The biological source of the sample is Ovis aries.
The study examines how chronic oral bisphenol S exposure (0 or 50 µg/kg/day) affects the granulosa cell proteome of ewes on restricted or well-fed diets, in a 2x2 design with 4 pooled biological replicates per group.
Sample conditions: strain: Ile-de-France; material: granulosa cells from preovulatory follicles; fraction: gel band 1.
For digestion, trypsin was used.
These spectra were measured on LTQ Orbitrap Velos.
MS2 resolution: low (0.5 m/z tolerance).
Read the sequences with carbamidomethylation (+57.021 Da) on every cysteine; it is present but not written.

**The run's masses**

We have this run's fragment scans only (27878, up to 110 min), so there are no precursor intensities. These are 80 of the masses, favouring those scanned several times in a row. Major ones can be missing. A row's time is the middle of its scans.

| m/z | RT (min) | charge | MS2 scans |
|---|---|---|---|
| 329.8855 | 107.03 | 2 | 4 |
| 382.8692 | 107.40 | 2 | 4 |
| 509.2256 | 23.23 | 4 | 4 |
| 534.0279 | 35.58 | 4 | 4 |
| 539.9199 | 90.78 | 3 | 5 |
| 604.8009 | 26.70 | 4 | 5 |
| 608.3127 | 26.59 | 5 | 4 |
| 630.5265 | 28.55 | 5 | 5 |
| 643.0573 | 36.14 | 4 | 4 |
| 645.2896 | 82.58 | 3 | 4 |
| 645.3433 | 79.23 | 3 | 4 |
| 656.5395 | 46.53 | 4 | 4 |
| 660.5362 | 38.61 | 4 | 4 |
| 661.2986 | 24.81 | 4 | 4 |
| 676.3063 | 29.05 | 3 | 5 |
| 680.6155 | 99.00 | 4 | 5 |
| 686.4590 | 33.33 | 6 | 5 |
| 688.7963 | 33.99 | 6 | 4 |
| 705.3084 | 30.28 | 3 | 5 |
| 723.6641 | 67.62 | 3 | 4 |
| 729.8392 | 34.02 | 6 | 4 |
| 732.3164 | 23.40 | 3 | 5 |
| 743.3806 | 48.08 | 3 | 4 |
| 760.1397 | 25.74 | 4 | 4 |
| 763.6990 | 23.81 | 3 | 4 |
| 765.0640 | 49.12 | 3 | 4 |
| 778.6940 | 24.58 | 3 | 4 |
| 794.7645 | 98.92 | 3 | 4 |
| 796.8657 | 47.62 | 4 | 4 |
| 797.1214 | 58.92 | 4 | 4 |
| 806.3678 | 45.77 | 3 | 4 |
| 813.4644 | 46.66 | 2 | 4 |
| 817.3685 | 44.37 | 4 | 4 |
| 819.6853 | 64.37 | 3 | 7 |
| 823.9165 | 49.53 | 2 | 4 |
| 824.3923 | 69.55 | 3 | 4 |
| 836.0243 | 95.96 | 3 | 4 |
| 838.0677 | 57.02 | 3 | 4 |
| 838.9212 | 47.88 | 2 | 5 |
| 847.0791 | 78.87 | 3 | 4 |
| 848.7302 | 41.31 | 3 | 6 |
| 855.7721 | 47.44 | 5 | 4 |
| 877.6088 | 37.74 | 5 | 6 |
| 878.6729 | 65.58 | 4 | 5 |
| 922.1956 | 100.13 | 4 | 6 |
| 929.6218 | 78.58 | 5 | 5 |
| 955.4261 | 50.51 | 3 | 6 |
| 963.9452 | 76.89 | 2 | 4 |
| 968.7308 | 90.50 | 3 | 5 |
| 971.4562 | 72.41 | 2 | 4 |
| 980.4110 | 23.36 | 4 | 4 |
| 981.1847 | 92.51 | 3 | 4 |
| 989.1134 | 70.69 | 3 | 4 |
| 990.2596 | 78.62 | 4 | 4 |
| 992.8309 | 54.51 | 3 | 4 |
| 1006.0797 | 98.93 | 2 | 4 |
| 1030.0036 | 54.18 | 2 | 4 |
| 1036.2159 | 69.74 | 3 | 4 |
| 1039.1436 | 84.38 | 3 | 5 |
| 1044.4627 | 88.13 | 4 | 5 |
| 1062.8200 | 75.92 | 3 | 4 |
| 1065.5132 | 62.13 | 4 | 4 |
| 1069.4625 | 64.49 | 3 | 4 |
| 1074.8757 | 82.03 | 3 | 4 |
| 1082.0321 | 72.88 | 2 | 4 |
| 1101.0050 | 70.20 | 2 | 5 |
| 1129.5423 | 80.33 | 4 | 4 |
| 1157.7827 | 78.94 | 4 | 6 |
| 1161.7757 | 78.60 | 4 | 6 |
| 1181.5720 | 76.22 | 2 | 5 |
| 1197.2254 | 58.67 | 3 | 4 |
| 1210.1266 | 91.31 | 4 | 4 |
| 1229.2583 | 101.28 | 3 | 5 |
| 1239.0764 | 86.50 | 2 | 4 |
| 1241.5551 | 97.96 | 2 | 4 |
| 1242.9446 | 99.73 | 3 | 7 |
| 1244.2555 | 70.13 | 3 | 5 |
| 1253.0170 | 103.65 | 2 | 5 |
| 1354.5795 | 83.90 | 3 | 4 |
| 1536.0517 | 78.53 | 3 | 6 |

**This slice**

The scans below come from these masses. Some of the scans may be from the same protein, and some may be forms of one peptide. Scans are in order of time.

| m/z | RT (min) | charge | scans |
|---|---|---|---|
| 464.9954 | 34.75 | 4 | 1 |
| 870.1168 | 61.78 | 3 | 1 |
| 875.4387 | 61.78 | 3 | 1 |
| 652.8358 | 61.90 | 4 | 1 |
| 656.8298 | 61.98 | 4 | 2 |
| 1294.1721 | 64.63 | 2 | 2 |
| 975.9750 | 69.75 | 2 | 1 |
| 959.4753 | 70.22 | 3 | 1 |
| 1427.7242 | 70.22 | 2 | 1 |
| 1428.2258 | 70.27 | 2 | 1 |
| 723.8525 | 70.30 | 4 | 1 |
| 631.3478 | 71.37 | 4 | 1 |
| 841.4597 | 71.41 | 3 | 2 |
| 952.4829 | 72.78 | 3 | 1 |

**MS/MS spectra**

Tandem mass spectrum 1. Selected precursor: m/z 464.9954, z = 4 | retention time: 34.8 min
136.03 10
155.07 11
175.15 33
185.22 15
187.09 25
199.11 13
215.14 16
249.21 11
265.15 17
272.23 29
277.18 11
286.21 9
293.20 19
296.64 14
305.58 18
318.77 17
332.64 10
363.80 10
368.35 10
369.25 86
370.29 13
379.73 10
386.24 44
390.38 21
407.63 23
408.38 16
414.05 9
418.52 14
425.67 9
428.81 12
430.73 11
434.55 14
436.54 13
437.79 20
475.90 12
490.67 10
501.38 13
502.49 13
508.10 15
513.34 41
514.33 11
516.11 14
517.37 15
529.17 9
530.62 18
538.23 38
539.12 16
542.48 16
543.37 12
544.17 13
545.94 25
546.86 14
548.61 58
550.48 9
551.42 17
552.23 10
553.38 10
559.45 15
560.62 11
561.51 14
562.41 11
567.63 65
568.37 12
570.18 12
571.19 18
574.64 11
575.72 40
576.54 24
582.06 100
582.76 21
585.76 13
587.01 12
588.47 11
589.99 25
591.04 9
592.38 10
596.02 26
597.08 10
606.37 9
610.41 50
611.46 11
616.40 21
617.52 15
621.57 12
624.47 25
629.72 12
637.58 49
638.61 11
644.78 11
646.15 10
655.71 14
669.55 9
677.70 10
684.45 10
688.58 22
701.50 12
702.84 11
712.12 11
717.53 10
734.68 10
Assigned peaks: none made
ID: not identified

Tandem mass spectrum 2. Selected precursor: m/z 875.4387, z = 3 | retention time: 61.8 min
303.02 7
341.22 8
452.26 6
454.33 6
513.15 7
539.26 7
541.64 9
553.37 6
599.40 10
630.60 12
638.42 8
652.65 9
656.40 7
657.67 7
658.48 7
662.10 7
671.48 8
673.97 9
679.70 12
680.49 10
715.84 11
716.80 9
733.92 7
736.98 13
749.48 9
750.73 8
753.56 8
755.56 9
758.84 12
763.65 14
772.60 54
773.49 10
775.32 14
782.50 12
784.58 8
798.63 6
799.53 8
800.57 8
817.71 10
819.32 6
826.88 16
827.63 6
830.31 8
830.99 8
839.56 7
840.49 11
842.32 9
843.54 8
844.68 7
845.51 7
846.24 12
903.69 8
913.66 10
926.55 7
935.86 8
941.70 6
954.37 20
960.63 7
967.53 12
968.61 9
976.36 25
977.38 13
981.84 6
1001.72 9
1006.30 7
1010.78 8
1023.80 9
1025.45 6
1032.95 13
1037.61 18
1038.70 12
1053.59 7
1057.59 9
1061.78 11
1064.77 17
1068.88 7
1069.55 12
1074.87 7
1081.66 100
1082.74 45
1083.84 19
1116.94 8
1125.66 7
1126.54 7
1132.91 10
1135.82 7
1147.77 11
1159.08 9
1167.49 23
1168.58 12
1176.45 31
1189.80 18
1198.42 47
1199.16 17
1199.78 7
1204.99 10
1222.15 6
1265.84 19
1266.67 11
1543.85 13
Assigned peaks: {"541.64": "y(10)++", "656.40": "b(6)-H2O", "671.48": "b(12)-H2O++", "715.84": "b(13)++", "763.65": "b(14)-H2O++", "772.60": "b(14)++", "775.32": "b(7)", "782.50": "y(7)-NH3", "799.53": "y(7)", "913.66": "y(8) or b(17)++", "976.36": "y(18)++", "1006.30": "b(19)++", "1032.95": "y(19)++", "1081.66": "y(10)", "1082.74": "y(10) iso1", "1147.77": "y(21)++", "1198.42": "y(22)++", "1265.84": "y(12)", "1266.67": "y(12) iso1", "1543.85": "b(14)"}
ID: TKTETITGFQVDAIPANGQTPIQR, carrying a calcium ion in place of two protons (+37.947 Da) at an undetermined site
Probability: 0.90

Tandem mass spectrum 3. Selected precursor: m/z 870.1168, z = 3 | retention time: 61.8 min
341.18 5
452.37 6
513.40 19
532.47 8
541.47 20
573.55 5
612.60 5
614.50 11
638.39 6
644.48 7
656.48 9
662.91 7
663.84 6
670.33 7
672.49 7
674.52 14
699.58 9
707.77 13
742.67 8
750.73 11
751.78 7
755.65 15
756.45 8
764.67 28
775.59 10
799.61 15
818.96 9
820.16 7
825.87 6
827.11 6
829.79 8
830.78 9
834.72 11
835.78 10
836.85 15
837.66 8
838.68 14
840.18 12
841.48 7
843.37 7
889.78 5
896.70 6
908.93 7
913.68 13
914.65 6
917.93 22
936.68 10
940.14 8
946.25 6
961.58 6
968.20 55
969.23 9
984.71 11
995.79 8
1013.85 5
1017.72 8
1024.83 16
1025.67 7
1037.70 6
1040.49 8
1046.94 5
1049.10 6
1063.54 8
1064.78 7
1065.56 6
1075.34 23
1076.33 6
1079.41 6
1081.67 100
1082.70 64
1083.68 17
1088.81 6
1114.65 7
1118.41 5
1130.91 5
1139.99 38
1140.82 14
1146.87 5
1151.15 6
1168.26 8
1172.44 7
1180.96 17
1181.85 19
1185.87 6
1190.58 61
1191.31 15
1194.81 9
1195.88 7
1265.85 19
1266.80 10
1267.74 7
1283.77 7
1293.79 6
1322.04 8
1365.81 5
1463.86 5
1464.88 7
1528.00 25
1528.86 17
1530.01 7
Against scan 2, the neutral mass is about 15.97 Da lighter. The peaks in common include scan 2's b(7), y(7), y(10), y(10)++ and y(12). Moved by the same mass, divided by the ion's charge: scan 2's b(14) to 1528.00, b(14)++ to 764.67, y(18)++ to 968.20, y(19)++ to 1024.83, y(21)++ to 1139.99.
Assigned peaks: {"513.40": "y(4)", "541.47": "y(10)++", "614.50": "y(5)", "656.48": "b(6)-H2O", "672.49": "b(12)++", "674.52": "b(6)", "755.65": "b(14)-H2O++", "764.67": "b(14)++", "775.59": "b(7)", "799.61": "y(7)", "836.85": "y(23)+++", "913.68": "y(8)", "914.65": "y(8) iso1", "917.93": "y(17)++", "961.58": "b(9)-H2O", "968.20": "y(18)++", "984.71": "y(9)", "1024.83": "y(19)++", "1075.34": "y(20)++", "1081.67": "y(10)", "1082.70": "y(10) iso1", "1139.99": "y(21)++", "1190.58": "y(22)++", "1194.81": "y(11)", "1195.88": "y(11) iso1", "1265.85": "y(12)", "1266.80": "y(12) iso1", "1528.00": "b(14)", "1528.86": "b(14) iso1"}
ID: TKTETITGFQVDAIPANGQTPIQR and a sodium ion in place of a proton (+21.982 Da), position not fixed by the fragments
Probability: 0.90

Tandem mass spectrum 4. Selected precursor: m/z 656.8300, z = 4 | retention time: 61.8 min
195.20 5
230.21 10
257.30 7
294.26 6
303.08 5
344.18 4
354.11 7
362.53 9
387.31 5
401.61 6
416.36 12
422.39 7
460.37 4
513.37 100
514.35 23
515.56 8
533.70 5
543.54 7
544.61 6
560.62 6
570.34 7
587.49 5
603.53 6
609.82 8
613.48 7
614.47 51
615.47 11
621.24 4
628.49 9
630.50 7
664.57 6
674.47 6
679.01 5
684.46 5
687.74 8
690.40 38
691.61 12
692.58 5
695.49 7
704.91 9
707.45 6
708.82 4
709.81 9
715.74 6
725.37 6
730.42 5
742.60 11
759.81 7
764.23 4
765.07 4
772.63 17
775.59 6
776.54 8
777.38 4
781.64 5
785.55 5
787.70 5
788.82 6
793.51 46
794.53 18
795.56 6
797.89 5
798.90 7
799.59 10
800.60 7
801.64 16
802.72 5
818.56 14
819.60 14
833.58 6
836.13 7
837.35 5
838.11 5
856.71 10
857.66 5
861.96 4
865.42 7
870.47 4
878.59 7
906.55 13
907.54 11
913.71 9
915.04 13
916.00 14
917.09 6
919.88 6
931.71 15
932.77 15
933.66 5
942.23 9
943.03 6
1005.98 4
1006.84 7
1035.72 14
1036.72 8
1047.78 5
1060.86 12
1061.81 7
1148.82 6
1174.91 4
Same neutral mass as scan 2, in a different charge state and at about the same time. Shared peaks include that scan's b(7), b(14)++ and y(7).
Assigned peaks: {"230.21": "b(2)", "416.36": "y(3)", "460.37": "b(4)", "513.37": "y(4)", "514.35": "y(4) iso1", "614.47": "y(5)", "615.47": "y(5) iso1", "674.47": "b(6)", "709.81": "y(13)++", "742.60": "y(6)", "772.63": "b(14)++", "775.59": "b(7)", "799.59": "y(7)", "856.71": "b(16)++", "913.71": "b(17)++ or y(8)", "942.23": "b(18)++"}
ID: TKTETITGFQVDAIPANGQTPIQR plus a calcium ion in place of two protons (+37.947 Da), site not determined
Probability: 0.90

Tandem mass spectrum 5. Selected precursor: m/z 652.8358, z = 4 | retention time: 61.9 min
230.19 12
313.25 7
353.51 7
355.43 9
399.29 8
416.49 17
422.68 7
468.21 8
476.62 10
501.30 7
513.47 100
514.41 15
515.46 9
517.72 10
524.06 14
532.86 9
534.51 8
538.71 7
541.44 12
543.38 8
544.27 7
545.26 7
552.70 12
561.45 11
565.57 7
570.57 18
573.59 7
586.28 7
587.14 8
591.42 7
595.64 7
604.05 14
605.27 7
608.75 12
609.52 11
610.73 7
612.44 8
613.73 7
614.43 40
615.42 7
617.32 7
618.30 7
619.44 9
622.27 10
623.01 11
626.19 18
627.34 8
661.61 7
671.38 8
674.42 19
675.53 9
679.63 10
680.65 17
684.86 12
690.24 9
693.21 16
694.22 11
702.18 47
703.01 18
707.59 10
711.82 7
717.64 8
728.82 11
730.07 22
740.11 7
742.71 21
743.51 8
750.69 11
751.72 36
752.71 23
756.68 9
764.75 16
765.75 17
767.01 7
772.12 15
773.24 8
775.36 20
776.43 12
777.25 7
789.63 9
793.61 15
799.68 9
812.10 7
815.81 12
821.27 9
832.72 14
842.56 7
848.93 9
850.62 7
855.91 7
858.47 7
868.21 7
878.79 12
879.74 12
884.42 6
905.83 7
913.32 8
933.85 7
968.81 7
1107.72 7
Same neutral mass as scan 3, in a different charge state and at about the same time. The peaks in common include that scan's b(6), b(7), b(14)++, y(4), y(5), y(7) and y(10)++.
Assigned peaks: {"230.19": "b(2)", "313.25": "b(3)-H2O", "399.29": "y(3)-NH3", "416.49": "y(3)", "513.47": "y(4)", "514.41": "y(4) iso1", "541.44": "y(10)++", "543.38": "b(5)-H2O", "561.45": "b(5)", "604.05": "b(11)++", "614.43": "y(5)", "615.42": "y(5) iso1", "674.42": "b(6)", "675.53": "b(6) iso1", "702.18": "y(13)++", "742.71": "y(6) or y(14)-H2O++", "751.72": "y(14)++", "764.75": "b(14)++", "775.36": "b(7)", "776.43": "b(7) iso1", "799.68": "y(7)", "815.81": "y(15)++", "832.72": "b(8)", "848.93": "b(16)++", "1107.72": "b(10)"}
ID: TKTETITGFQVDAIPANGQTPIQR + a sodium ion in place of a proton (+21.982 Da) (site open)
Probability: 0.90

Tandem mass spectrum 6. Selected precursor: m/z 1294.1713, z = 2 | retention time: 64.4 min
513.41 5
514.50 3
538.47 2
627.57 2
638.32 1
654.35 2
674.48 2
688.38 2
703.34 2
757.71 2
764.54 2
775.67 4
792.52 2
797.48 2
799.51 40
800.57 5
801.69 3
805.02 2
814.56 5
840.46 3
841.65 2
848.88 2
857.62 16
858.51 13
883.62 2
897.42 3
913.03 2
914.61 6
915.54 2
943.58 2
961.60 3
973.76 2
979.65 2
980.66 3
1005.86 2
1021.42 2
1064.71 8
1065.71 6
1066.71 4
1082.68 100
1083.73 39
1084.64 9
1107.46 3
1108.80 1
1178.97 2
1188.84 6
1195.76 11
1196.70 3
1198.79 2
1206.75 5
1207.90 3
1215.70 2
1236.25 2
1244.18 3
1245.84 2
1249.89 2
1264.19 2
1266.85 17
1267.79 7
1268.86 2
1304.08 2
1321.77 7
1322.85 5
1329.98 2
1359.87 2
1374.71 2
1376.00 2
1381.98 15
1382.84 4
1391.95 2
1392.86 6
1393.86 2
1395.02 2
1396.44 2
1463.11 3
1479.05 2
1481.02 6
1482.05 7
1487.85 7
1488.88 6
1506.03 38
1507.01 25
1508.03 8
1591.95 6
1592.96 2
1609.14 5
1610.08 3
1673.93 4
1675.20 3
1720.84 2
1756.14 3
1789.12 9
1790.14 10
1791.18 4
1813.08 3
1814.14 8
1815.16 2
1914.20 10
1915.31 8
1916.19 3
Against scan 5, this peptide measures about 20.99 Da lighter. Recurring here: scan 5's b(7), y(4) and y(7).
Assigned peaks: {"513.41": "y(4)", "775.67": "b(7)", "799.51": "y(7)", "800.57": "y(7) iso1", "814.56": "b(8)-H2O", "914.61": "y(8)", "915.54": "y(8) iso1", "961.60": "b(9)-H2O", "1082.68": "y(10)", "1083.73": "y(10) iso1", "1188.84": "b(11)-H2O", "1195.76": "y(11)", "1196.70": "y(11) iso1", "1206.75": "b(11)", "1207.90": "b(11) iso1", "1249.89": "y(12)-NH3", "1266.85": "y(12)", "1267.79": "y(12) iso1", "1321.77": "b(12)", "1322.85": "b(12) iso1", "1381.98": "y(13)", "1382.84": "y(13) iso1", "1392.86": "b(13)", "1393.86": "b(13) iso1", "1481.02": "y(14)", "1487.85": "b(14)-H2O", "1506.03": "b(14)", "1507.01": "b(14) iso1", "1591.95": "y(15)-NH3", "1592.96": "y(15)-NH3 iso1", "1609.14": "y(15)", "1610.08": "y(15) iso1", "1673.93": "b(16)", "1756.14": "y(16)", "1789.12": "b(17)", "1790.14": "b(17) iso1", "1813.08": "y(17)", "1914.20": "y(18)", "1915.31": "y(18) iso1"}
ID: TKTETITGFQVDAIPAN[+0.9840]GQTPIQR
Probability: 0.98

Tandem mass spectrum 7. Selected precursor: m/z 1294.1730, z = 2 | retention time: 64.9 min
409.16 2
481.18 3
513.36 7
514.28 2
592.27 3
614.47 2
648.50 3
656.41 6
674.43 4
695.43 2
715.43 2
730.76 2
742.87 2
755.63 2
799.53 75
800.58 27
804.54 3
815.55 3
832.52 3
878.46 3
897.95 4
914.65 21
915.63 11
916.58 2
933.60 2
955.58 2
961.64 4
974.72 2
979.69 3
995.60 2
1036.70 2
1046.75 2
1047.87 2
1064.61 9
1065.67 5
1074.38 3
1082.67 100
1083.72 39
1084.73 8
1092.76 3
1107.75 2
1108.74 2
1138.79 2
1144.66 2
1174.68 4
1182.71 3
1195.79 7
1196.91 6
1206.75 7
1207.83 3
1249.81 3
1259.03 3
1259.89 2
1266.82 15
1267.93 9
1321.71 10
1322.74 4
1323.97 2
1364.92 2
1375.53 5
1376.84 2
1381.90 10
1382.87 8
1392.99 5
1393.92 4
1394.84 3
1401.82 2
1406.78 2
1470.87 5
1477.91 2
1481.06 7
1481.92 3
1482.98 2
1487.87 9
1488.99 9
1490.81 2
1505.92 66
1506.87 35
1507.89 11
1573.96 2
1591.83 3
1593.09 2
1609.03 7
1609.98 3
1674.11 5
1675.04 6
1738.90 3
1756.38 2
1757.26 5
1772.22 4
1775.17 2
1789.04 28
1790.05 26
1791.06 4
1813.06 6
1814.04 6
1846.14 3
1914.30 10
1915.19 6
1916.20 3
The same precursor as scan 6. Shared peaks include that scan's y(10), y(11), y(12), y(13), y(14), y(15), y(17) and y(18).
Assigned peaks: {"513.36": "y(4)", "514.28": "y(4) iso1", "614.47": "y(5)", "656.41": "b(6)-H2O", "674.43": "b(6)", "799.53": "y(7)", "800.58": "y(7) iso1", "804.54": "a(8)", "815.55": "b(8)-NH3", "832.52": "b(8)", "914.65": "y(8)", "915.63": "y(8) iso1", "961.64": "b(9)-H2O", "979.69": "b(9)", "1064.61": "y(10)-H2O or y(20)++", "1082.67": "y(10)", "1083.72": "y(10) iso1", "1107.75": "b(10)", "1195.79": "y(11)", "1196.91": "y(11) iso1", "1206.75": "b(11)", "1207.83": "b(11) iso1", "1249.81": "y(12)-NH3", "1266.82": "y(12)", "1267.93": "y(12) iso1", "1321.71": "b(12)", "1322.74": "b(12) iso1", "1381.90": "y(13)", "1382.87": "y(13) iso1", "1392.99": "b(13)", "1393.92": "b(13) iso1", "1477.91": "a(14)", "1481.06": "y(14)", "1481.92": "y(14) iso1", "1487.87": "b(14)-H2O", "1488.99": "b(14)-NH3", "1505.92": "b(14)", "1506.87": "b(14) iso1", "1609.03": "y(15)", "1609.98": "y(15) iso1", "1674.11": "b(16)", "1675.04": "b(16) iso1", "1789.04": "b(17)", "1790.05": "b(17) iso1", "1813.06": "y(17)", "1814.04": "y(17) iso1", "1846.14": "b(18)", "1914.30": "y(18)", "1915.19": "y(18) iso1"}
ID: TKTETITGFQVDAIPAN[+0.9840]GQTPIQR
Probability: 0.99

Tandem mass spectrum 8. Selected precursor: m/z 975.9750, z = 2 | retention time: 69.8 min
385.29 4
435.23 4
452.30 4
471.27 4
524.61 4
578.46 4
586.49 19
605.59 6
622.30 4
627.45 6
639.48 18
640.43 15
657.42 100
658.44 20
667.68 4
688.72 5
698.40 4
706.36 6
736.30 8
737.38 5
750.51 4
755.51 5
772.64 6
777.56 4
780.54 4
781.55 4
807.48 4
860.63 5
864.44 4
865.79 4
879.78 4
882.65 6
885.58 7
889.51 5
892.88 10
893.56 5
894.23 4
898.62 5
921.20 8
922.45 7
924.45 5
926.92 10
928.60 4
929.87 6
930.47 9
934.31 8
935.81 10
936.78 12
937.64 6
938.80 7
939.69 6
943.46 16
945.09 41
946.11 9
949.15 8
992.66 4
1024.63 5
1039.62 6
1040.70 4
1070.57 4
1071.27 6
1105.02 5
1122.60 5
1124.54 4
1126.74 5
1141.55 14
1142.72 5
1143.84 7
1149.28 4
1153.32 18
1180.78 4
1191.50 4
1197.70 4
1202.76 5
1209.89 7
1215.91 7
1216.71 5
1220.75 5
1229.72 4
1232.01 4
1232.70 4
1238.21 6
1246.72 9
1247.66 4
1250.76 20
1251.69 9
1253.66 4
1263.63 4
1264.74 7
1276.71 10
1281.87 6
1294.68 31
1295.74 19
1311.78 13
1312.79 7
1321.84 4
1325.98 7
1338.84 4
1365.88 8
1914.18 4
Assigned peaks: {"385.29": "y(3)-NH3", "452.30": "b(5)-H2O", "471.27": "y(4)-H2O", "586.49": "y(5)", "639.48": "y(6)-H2O", "657.42": "y(6)", "658.44": "y(6) iso1", "736.30": "b(7)", "737.38": "b(7) iso1", "755.51": "y(7)-NH3", "772.64": "y(7)", "807.48": "b(8)", "885.58": "y(8)", "1039.62": "y(10)-H2O", "1126.74": "y(11)-H2O", "1197.70": "y(12)-H2O", "1276.71": "b(13)-H2O", "1294.68": "b(13)", "1295.74": "b(13) iso1", "1365.88": "b(14)"}
ID: SSPVVIDASTAIDAPSNLR + a calcium ion in place of two protons (+37.947 Da) (site open)
Probability: 0.40

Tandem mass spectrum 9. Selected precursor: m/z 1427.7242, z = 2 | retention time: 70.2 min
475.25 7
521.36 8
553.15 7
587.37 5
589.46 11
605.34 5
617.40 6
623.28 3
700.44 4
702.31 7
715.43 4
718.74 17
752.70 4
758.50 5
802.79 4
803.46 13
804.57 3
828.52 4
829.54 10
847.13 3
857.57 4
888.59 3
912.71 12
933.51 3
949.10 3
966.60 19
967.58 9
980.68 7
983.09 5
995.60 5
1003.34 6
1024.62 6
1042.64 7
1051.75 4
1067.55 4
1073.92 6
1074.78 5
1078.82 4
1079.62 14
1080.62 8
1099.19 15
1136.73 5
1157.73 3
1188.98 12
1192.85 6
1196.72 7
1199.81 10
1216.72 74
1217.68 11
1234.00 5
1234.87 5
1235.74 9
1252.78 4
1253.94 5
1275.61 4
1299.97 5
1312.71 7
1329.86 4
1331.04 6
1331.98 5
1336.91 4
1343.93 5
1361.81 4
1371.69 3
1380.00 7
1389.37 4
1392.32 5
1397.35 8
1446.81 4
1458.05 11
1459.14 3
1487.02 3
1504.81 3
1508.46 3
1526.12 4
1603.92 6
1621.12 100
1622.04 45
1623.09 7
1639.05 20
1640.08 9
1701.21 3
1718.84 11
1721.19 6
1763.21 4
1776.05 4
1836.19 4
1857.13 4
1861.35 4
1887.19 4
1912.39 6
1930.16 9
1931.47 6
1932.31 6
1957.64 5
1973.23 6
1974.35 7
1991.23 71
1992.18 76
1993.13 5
Assigned peaks: {"475.25": "y(4)", "589.46": "y(5)", "605.34": "b(6)-H2O", "718.74": "b(7)-H2O", "803.46": "y(7)", "804.57": "y(7) iso1", "966.60": "y(8)", "967.58": "y(8) iso1", "1079.62": "y(9)", "1080.62": "y(9) iso1", "1199.81": "y(10)-NH3", "1216.72": "y(10)", "1217.68": "y(10) iso1", "1329.86": "y(11)", "1458.05": "y(12)", "1459.14": "y(12) iso1", "1526.12": "b(14)", "1603.92": "y(13)-NH3", "1621.12": "y(13)", "1622.04": "y(13) iso1", "1639.05": "b(15)", "1640.08": "b(15) iso1", "1776.05": "b(16)", "1973.23": "y(17)-H2O", "1974.35": "y(17)-H2O iso1", "1991.23": "y(17)", "1992.18": "y(17) iso1"}
ID: SYTITGLQPGTDYKIHLYTLNDNAR
Probability: 0.99

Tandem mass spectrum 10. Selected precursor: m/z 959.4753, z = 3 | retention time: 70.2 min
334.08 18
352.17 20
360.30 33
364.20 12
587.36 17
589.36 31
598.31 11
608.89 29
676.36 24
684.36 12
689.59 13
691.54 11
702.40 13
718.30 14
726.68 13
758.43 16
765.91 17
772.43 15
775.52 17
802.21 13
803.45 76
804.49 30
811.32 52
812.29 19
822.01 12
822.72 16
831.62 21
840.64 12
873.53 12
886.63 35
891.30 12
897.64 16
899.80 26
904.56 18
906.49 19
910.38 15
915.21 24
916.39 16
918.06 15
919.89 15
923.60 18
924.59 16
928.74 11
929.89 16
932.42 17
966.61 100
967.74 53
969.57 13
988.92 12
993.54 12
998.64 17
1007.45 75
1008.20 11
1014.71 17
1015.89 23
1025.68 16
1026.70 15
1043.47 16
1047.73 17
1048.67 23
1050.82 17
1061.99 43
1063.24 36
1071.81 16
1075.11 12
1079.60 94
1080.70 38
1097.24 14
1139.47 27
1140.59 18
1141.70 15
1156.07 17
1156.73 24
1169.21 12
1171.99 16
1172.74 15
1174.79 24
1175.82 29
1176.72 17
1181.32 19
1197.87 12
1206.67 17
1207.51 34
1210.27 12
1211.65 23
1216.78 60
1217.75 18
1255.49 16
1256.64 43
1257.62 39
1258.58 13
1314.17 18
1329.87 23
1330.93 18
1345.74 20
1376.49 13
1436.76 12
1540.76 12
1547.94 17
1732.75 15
Against scan 9, this peptide measures about 21.97 Da heavier. The peaks in common include that scan's y(5), y(7), y(8), y(9), y(10) and y(11). Shifted by that mass: scan 9's b(14) to 1547.94.
Assigned peaks: {"352.17": "b(3)", "360.30": "y(3)", "589.36": "y(5)", "608.89": "y(10)++", "702.40": "y(6)", "803.45": "y(7)", "804.49": "y(7) iso1", "811.32": "y(13)++", "822.01": "b(15)-H2O++", "899.80": "b(16)++", "966.61": "y(8)", "967.74": "y(8) iso1", "1007.45": "y(17)++", "1079.60": "y(9)", "1080.70": "y(9) iso1", "1156.07": "y(20)++", "1206.67": "y(21)++", "1216.78": "y(10)", "1217.75": "y(10) iso1", "1256.64": "b(12)", "1257.62": "b(12) iso1", "1329.87": "y(11)", "1330.93": "y(11) iso1", "1547.94": "b(14)"}
ID: SYTITGLQPGTDYKIHLYTLNDNAR with a sodium ion in place of a proton (+21.982 Da); the site is not settled
Probability: 0.90

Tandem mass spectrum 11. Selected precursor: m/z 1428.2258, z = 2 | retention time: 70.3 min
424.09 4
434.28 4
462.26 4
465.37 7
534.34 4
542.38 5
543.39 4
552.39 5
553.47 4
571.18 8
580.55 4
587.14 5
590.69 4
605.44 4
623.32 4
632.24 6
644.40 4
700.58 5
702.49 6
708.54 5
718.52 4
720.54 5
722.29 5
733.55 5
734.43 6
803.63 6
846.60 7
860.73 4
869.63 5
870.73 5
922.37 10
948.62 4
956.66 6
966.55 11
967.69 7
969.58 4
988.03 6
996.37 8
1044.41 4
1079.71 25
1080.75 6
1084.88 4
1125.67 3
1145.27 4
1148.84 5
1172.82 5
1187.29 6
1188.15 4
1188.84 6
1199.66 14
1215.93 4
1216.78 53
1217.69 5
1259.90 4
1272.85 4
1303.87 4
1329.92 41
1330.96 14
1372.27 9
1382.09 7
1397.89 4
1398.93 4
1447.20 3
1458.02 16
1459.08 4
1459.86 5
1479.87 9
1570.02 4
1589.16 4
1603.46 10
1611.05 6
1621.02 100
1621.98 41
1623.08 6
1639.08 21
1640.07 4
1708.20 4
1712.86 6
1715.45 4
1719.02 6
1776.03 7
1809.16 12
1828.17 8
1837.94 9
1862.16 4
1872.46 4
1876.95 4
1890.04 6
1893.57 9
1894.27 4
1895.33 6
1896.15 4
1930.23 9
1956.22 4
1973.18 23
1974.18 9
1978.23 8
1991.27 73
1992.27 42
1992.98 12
Assigned peaks: {"465.37": "b(4)", "605.44": "b(6)-H2O", "623.32": "b(6)", "702.49": "y(6)", "708.54": "a(7)", "718.52": "b(7)-H2O", "803.63": "y(7)", "846.60": "b(8)-H2O", "948.62": "y(8)-H2O", "966.55": "y(8)", "967.69": "y(8) iso1", "1079.71": "y(9)", "1080.75": "y(9) iso1", "1145.27": "y(20)++", "1199.66": "y(10)-NH3", "1216.78": "y(10)", "1329.92": "y(11)", "1330.96": "y(11) iso1", "1397.89": "b(13)", "1398.93": "b(13) iso1", "1458.02": "y(12)", "1459.08": "y(12) iso1", "1611.05": "a(15)", "1621.02": "y(13)", "1621.98": "y(13) iso1", "1639.08": "b(15)", "1640.07": "b(15) iso1", "1719.02": "y(14)-NH3", "1776.03": "b(16)", "1973.18": "y(17)-H2O", "1974.18": "y(17)-H2O iso1", "1991.27": "y(17)", "1992.27": "y(17) iso1"}
ID: SYTITGLQPGTDYKIHLYTLNDNAR selected as M+1
Probability: 0.99

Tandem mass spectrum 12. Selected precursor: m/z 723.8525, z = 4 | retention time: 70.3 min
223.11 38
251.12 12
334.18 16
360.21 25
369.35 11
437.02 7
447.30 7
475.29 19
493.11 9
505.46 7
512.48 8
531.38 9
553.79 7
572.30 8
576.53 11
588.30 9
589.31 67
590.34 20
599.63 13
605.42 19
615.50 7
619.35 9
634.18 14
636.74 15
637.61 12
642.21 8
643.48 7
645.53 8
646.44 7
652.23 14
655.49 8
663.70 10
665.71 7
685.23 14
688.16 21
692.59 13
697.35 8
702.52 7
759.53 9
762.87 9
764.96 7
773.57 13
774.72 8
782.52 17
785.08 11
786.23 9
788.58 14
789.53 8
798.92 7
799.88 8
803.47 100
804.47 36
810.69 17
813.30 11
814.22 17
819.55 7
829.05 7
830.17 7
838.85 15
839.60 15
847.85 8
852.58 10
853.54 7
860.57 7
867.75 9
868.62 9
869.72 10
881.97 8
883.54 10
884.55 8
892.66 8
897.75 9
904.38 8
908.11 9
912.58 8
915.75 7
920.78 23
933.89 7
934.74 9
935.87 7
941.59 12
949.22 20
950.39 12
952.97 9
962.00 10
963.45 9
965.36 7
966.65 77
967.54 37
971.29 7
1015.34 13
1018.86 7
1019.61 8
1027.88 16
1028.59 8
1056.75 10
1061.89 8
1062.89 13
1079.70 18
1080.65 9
Compared with scan 9, this peptide measures about 37.95 Da heavier. The peaks in common include scan 9's y(4), y(5), y(7) and y(9).
Assigned peaks: {"223.11": "a(2)", "251.12": "b(2)", "334.18": "b(3)-H2O", "360.21": "y(3)", "447.30": "b(4)-H2O", "475.29": "y(4)", "572.30": "y(5)-NH3", "589.31": "y(5)", "590.34": "y(5) iso1", "636.74": "b(12)++", "702.52": "y(6)", "773.57": "b(14)-H2O++", "782.52": "b(14)++", "803.47": "y(7)", "804.47": "y(7) iso1", "966.65": "y(16)++ or y(8)", "1079.70": "y(9)", "1080.65": "y(9) iso1"}
ID: SYTITGLQPGTDYKIHLYTLNDNAR, carrying a potassium ion in place of a proton (+37.956 Da) at an undetermined site
Probability: 0.90

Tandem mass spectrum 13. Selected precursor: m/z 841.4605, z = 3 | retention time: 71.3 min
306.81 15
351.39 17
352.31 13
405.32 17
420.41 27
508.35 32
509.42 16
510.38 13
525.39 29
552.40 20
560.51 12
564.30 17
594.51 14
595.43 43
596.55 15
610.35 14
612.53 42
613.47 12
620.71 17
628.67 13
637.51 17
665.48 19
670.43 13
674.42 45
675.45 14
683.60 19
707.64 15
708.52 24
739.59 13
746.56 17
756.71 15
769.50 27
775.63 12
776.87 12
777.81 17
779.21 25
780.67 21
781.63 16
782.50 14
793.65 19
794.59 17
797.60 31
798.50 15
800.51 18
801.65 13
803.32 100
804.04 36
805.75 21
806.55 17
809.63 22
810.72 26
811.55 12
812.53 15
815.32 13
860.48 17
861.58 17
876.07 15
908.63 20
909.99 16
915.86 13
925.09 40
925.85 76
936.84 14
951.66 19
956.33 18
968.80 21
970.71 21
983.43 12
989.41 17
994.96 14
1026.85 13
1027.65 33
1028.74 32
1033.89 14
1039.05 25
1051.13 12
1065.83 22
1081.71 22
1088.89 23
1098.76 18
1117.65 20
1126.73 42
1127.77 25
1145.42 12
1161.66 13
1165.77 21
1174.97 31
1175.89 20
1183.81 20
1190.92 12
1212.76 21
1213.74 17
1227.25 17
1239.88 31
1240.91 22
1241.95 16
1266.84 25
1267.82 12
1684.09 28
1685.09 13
Assigned peaks: {"525.39": "y(4)", "594.51": "y(5)-H2O", "595.43": "y(5)-NH3", "596.55": "y(5)-NH3 iso1", "612.53": "y(5)", "613.47": "y(5) iso1", "620.71": "b(12)++", "674.42": "b(6)", "675.45": "b(6) iso1", "708.52": "y(6)-NH3", "803.32": "y(22)+++", "925.09": "y(17)++", "951.66": "y(8)-NH3", "956.33": "b(18)++", "968.80": "y(8)", "970.71": "b(9)", "1027.65": "b(10)", "1081.71": "y(9)", "1126.73": "b(11)", "1127.77": "b(11) iso1", "1165.77": "y(10)-NH3 or b(22)-H2O++", "1174.97": "b(22)++", "1239.88": "b(12)", "1240.91": "b(12) iso1", "1684.09": "b(16)", "1685.09": "b(16) iso1"}
ID: DTLTSRPAQGVITTLENISPPRR
Probability: 0.99

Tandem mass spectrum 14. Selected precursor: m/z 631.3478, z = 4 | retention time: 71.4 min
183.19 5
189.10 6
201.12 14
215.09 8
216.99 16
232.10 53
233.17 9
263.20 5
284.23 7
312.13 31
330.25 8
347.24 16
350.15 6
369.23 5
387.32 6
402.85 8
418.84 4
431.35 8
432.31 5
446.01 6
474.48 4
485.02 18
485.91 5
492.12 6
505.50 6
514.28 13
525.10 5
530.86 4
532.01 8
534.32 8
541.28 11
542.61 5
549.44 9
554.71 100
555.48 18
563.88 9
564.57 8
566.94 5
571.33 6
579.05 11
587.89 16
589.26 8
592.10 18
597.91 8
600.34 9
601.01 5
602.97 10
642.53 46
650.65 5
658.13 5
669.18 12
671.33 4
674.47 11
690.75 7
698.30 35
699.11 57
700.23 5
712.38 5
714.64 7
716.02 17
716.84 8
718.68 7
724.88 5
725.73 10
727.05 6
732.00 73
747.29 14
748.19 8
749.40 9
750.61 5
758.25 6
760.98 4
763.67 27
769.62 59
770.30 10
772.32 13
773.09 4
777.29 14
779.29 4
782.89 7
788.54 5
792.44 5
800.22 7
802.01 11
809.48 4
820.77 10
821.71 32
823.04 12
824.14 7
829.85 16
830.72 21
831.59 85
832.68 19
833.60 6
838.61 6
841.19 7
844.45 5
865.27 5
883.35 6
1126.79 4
Assigned peaks: {"189.10": "a(2)", "216.99": "b(2)", "312.13": "b(3)-H2O", "330.25": "b(3)", "431.35": "b(4)", "485.02": "y(8)++", "514.28": "b(10)++", "541.28": "y(9)++", "554.71": "b(11)-H2O++", "563.88": "b(11)++", "592.10": "y(10)++", "642.53": "y(11)++", "669.18": "y(18)+++", "674.47": "b(6)", "698.30": "y(19)+++", "699.11": "y(12)++", "732.00": "y(20)+++", "777.29": "y(14)++", "841.19": "y(15)++"}
ID: DTLTSRPAQGVITTLENISPPRR
Probability: 0.99

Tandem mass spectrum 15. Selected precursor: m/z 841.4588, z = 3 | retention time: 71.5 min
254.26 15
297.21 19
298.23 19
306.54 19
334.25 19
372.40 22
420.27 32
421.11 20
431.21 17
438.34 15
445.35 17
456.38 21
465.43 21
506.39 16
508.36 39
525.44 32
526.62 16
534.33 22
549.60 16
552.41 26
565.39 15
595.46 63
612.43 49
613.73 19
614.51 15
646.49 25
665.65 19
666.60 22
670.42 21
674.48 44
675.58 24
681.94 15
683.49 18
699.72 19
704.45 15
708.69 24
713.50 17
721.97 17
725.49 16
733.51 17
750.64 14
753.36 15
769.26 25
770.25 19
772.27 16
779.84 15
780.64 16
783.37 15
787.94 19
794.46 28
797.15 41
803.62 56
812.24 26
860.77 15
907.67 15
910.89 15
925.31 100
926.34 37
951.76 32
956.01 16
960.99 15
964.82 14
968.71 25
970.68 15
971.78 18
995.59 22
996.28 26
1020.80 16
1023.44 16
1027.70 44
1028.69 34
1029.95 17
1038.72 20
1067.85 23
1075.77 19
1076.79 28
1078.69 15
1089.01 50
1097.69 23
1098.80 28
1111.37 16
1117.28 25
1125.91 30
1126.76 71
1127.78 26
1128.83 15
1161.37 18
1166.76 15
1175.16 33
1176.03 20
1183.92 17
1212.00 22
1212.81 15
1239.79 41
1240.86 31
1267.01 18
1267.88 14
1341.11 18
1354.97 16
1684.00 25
The same precursor as scan 13 and at about the same time. The peaks in common include scan 13's b(10), b(11), b(12), b(16), y(4), y(5), y(8) and y(17)++.
Assigned peaks: {"420.27": "y(7)++", "508.36": "y(4)-NH3", "525.44": "y(4)", "595.46": "y(5)-NH3", "612.43": "y(5)", "646.49": "a(6)", "674.48": "b(6)", "675.58": "b(6) iso1", "725.49": "y(6)", "925.31": "y(17)++", "968.71": "y(8)", "970.68": "b(9)", "1027.70": "b(10)", "1028.69": "b(10) iso1", "1126.76": "b(11)", "1127.78": "b(11) iso1", "1239.79": "b(12)", "1240.86": "b(12) iso1", "1684.00": "b(16)"}
ID: DTLTSRPAQGVITTLENISPPRR
Probability: 0.95

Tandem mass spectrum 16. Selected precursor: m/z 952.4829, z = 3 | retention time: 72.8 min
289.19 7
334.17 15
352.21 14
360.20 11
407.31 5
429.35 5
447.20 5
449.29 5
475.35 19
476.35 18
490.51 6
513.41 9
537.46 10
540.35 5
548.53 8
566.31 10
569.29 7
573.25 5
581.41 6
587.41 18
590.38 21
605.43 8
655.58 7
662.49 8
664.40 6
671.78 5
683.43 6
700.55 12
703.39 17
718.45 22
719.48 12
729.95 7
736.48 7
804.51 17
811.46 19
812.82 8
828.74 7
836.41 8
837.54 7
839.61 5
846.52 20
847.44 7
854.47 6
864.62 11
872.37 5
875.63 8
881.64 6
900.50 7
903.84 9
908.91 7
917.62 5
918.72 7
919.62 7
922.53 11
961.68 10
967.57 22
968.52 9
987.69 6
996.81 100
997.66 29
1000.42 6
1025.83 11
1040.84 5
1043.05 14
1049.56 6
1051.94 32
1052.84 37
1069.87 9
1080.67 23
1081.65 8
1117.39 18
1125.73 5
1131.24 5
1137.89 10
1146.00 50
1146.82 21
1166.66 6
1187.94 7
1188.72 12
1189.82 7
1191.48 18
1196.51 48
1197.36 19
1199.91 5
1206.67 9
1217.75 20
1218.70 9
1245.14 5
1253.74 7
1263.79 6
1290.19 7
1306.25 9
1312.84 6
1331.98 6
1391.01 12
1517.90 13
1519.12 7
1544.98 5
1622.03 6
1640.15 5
Against scan 10, the neutral mass is about 20.98 Da lighter. Shared peaks include that scan's b(3) and y(3). Moved by the same mass, divided by the ion's charge: scan 10's y(17)++ to 996.81, y(20)++ to 1146.00, y(21)++ to 1196.51.
Assigned peaks: {"334.17": "b(3)-H2O", "352.21": "b(3)", "360.20": "y(3)", "475.35": "y(4)", "566.31": "b(5)", "590.38": "y(5)", "605.43": "b(6)-H2O", "703.39": "y(6)", "718.45": "b(7)-H2O", "719.48": "b(7)-H2O iso1", "729.95": "y(12)++", "736.48": "b(7)", "804.51": "y(7)", "846.52": "b(8)-H2O", "864.62": "b(8)", "961.68": "b(9)", "967.57": "y(8)", "968.52": "y(8) iso1", "996.81": "y(17)++", "1080.67": "y(9)", "1081.65": "y(9) iso1", "1117.39": "y(19)++", "1146.00": "y(20)++", "1191.48": "b(21)++", "1196.51": "y(21)++", "1217.75": "y(10)", "1218.70": "y(10) iso1", "1312.84": "y(11)-H2O", "1622.03": "y(13)"}
ID: SYTITGLQPGTDYKIHLYTLN[+0.9840]DNAR
Probability: 0.90
Other contenders: SYTITGLQPGTDYKIHLYTLNDN[+0.9840]AR, probability 0.05

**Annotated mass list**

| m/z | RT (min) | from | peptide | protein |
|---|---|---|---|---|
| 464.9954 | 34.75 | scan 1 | unassigned | - |
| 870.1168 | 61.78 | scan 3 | TKTETITGFQVDAIPANGQTPIQR with a sodium ion in place of a proton (+21.982 Da); the site is not settled | Fibronectin (A0A6P3E1Q0) |
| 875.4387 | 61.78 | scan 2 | TKTETITGFQVDAIPANGQTPIQR with a calcium ion in place of two protons (+37.947 Da); the site is not settled | Fibronectin (A0A6P3E1Q0) |
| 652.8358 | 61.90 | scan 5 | TKTETITGFQVDAIPANGQTPIQR, carrying a sodium ion in place of a proton (+21.982 Da) at an undetermined site | Fibronectin (A0A6P3E1Q0) |
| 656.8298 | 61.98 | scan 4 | TKTETITGFQVDAIPANGQTPIQR, carrying a calcium ion in place of two protons (+37.947 Da) at an undetermined site | Fibronectin (A0A6P3E1Q0) |
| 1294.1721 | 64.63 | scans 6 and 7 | TKTETITGFQVDAIPAN[+0.9840]GQTPIQR | Fibronectin (A0A6P3E1Q0) |
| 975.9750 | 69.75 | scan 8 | SSPVVIDASTAIDAPSNLR, carrying a calcium ion in place of two protons (+37.947 Da) at an undetermined site (only a guess) | Fibronectin (A0A6P3E1Q0), if the peptide is right |
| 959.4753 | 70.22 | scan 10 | SYTITGLQPGTDYKIHLYTLNDNAR with a sodium ion in place of a proton (+21.982 Da); the site is not settled | Fibronectin (A0A6P3E1Q0) |
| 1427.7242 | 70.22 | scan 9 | SYTITGLQPGTDYKIHLYTLNDNAR | Fibronectin (A0A6P3E1Q0) |
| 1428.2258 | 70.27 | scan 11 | SYTITGLQPGTDYKIHLYTLNDNAR selected as M+1 | Fibronectin (A0A6P3E1Q0) |
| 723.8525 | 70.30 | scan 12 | SYTITGLQPGTDYKIHLYTLNDNAR with a potassium ion in place of a proton (+37.956 Da); the site is not settled | Fibronectin (A0A6P3E1Q0) |
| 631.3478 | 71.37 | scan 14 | DTLTSRPAQGVITTLENISPPRR | Fibronectin (A0A6P3E1Q0) |
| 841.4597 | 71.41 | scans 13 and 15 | DTLTSRPAQGVITTLENISPPRR | Fibronectin (A0A6P3E1Q0) |
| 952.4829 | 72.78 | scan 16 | SYTITGLQPGTDYKIHLYTLN[+0.9840]DNAR (site uncertain) | Fibronectin (A0A6P3E1Q0) |

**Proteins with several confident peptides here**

- Scans 2, 3, 4, 5, 6, 7, 9, 10, 11, 12, 13, 14, 15 and 16: 3 peptides of Fibronectin (JEQ12_009821, A0A6P3E1Q0). These scans cover residues 1708-1730, 1747-1770 and 1778-1802 of its 2297 residues. Scan 8 may belong here too.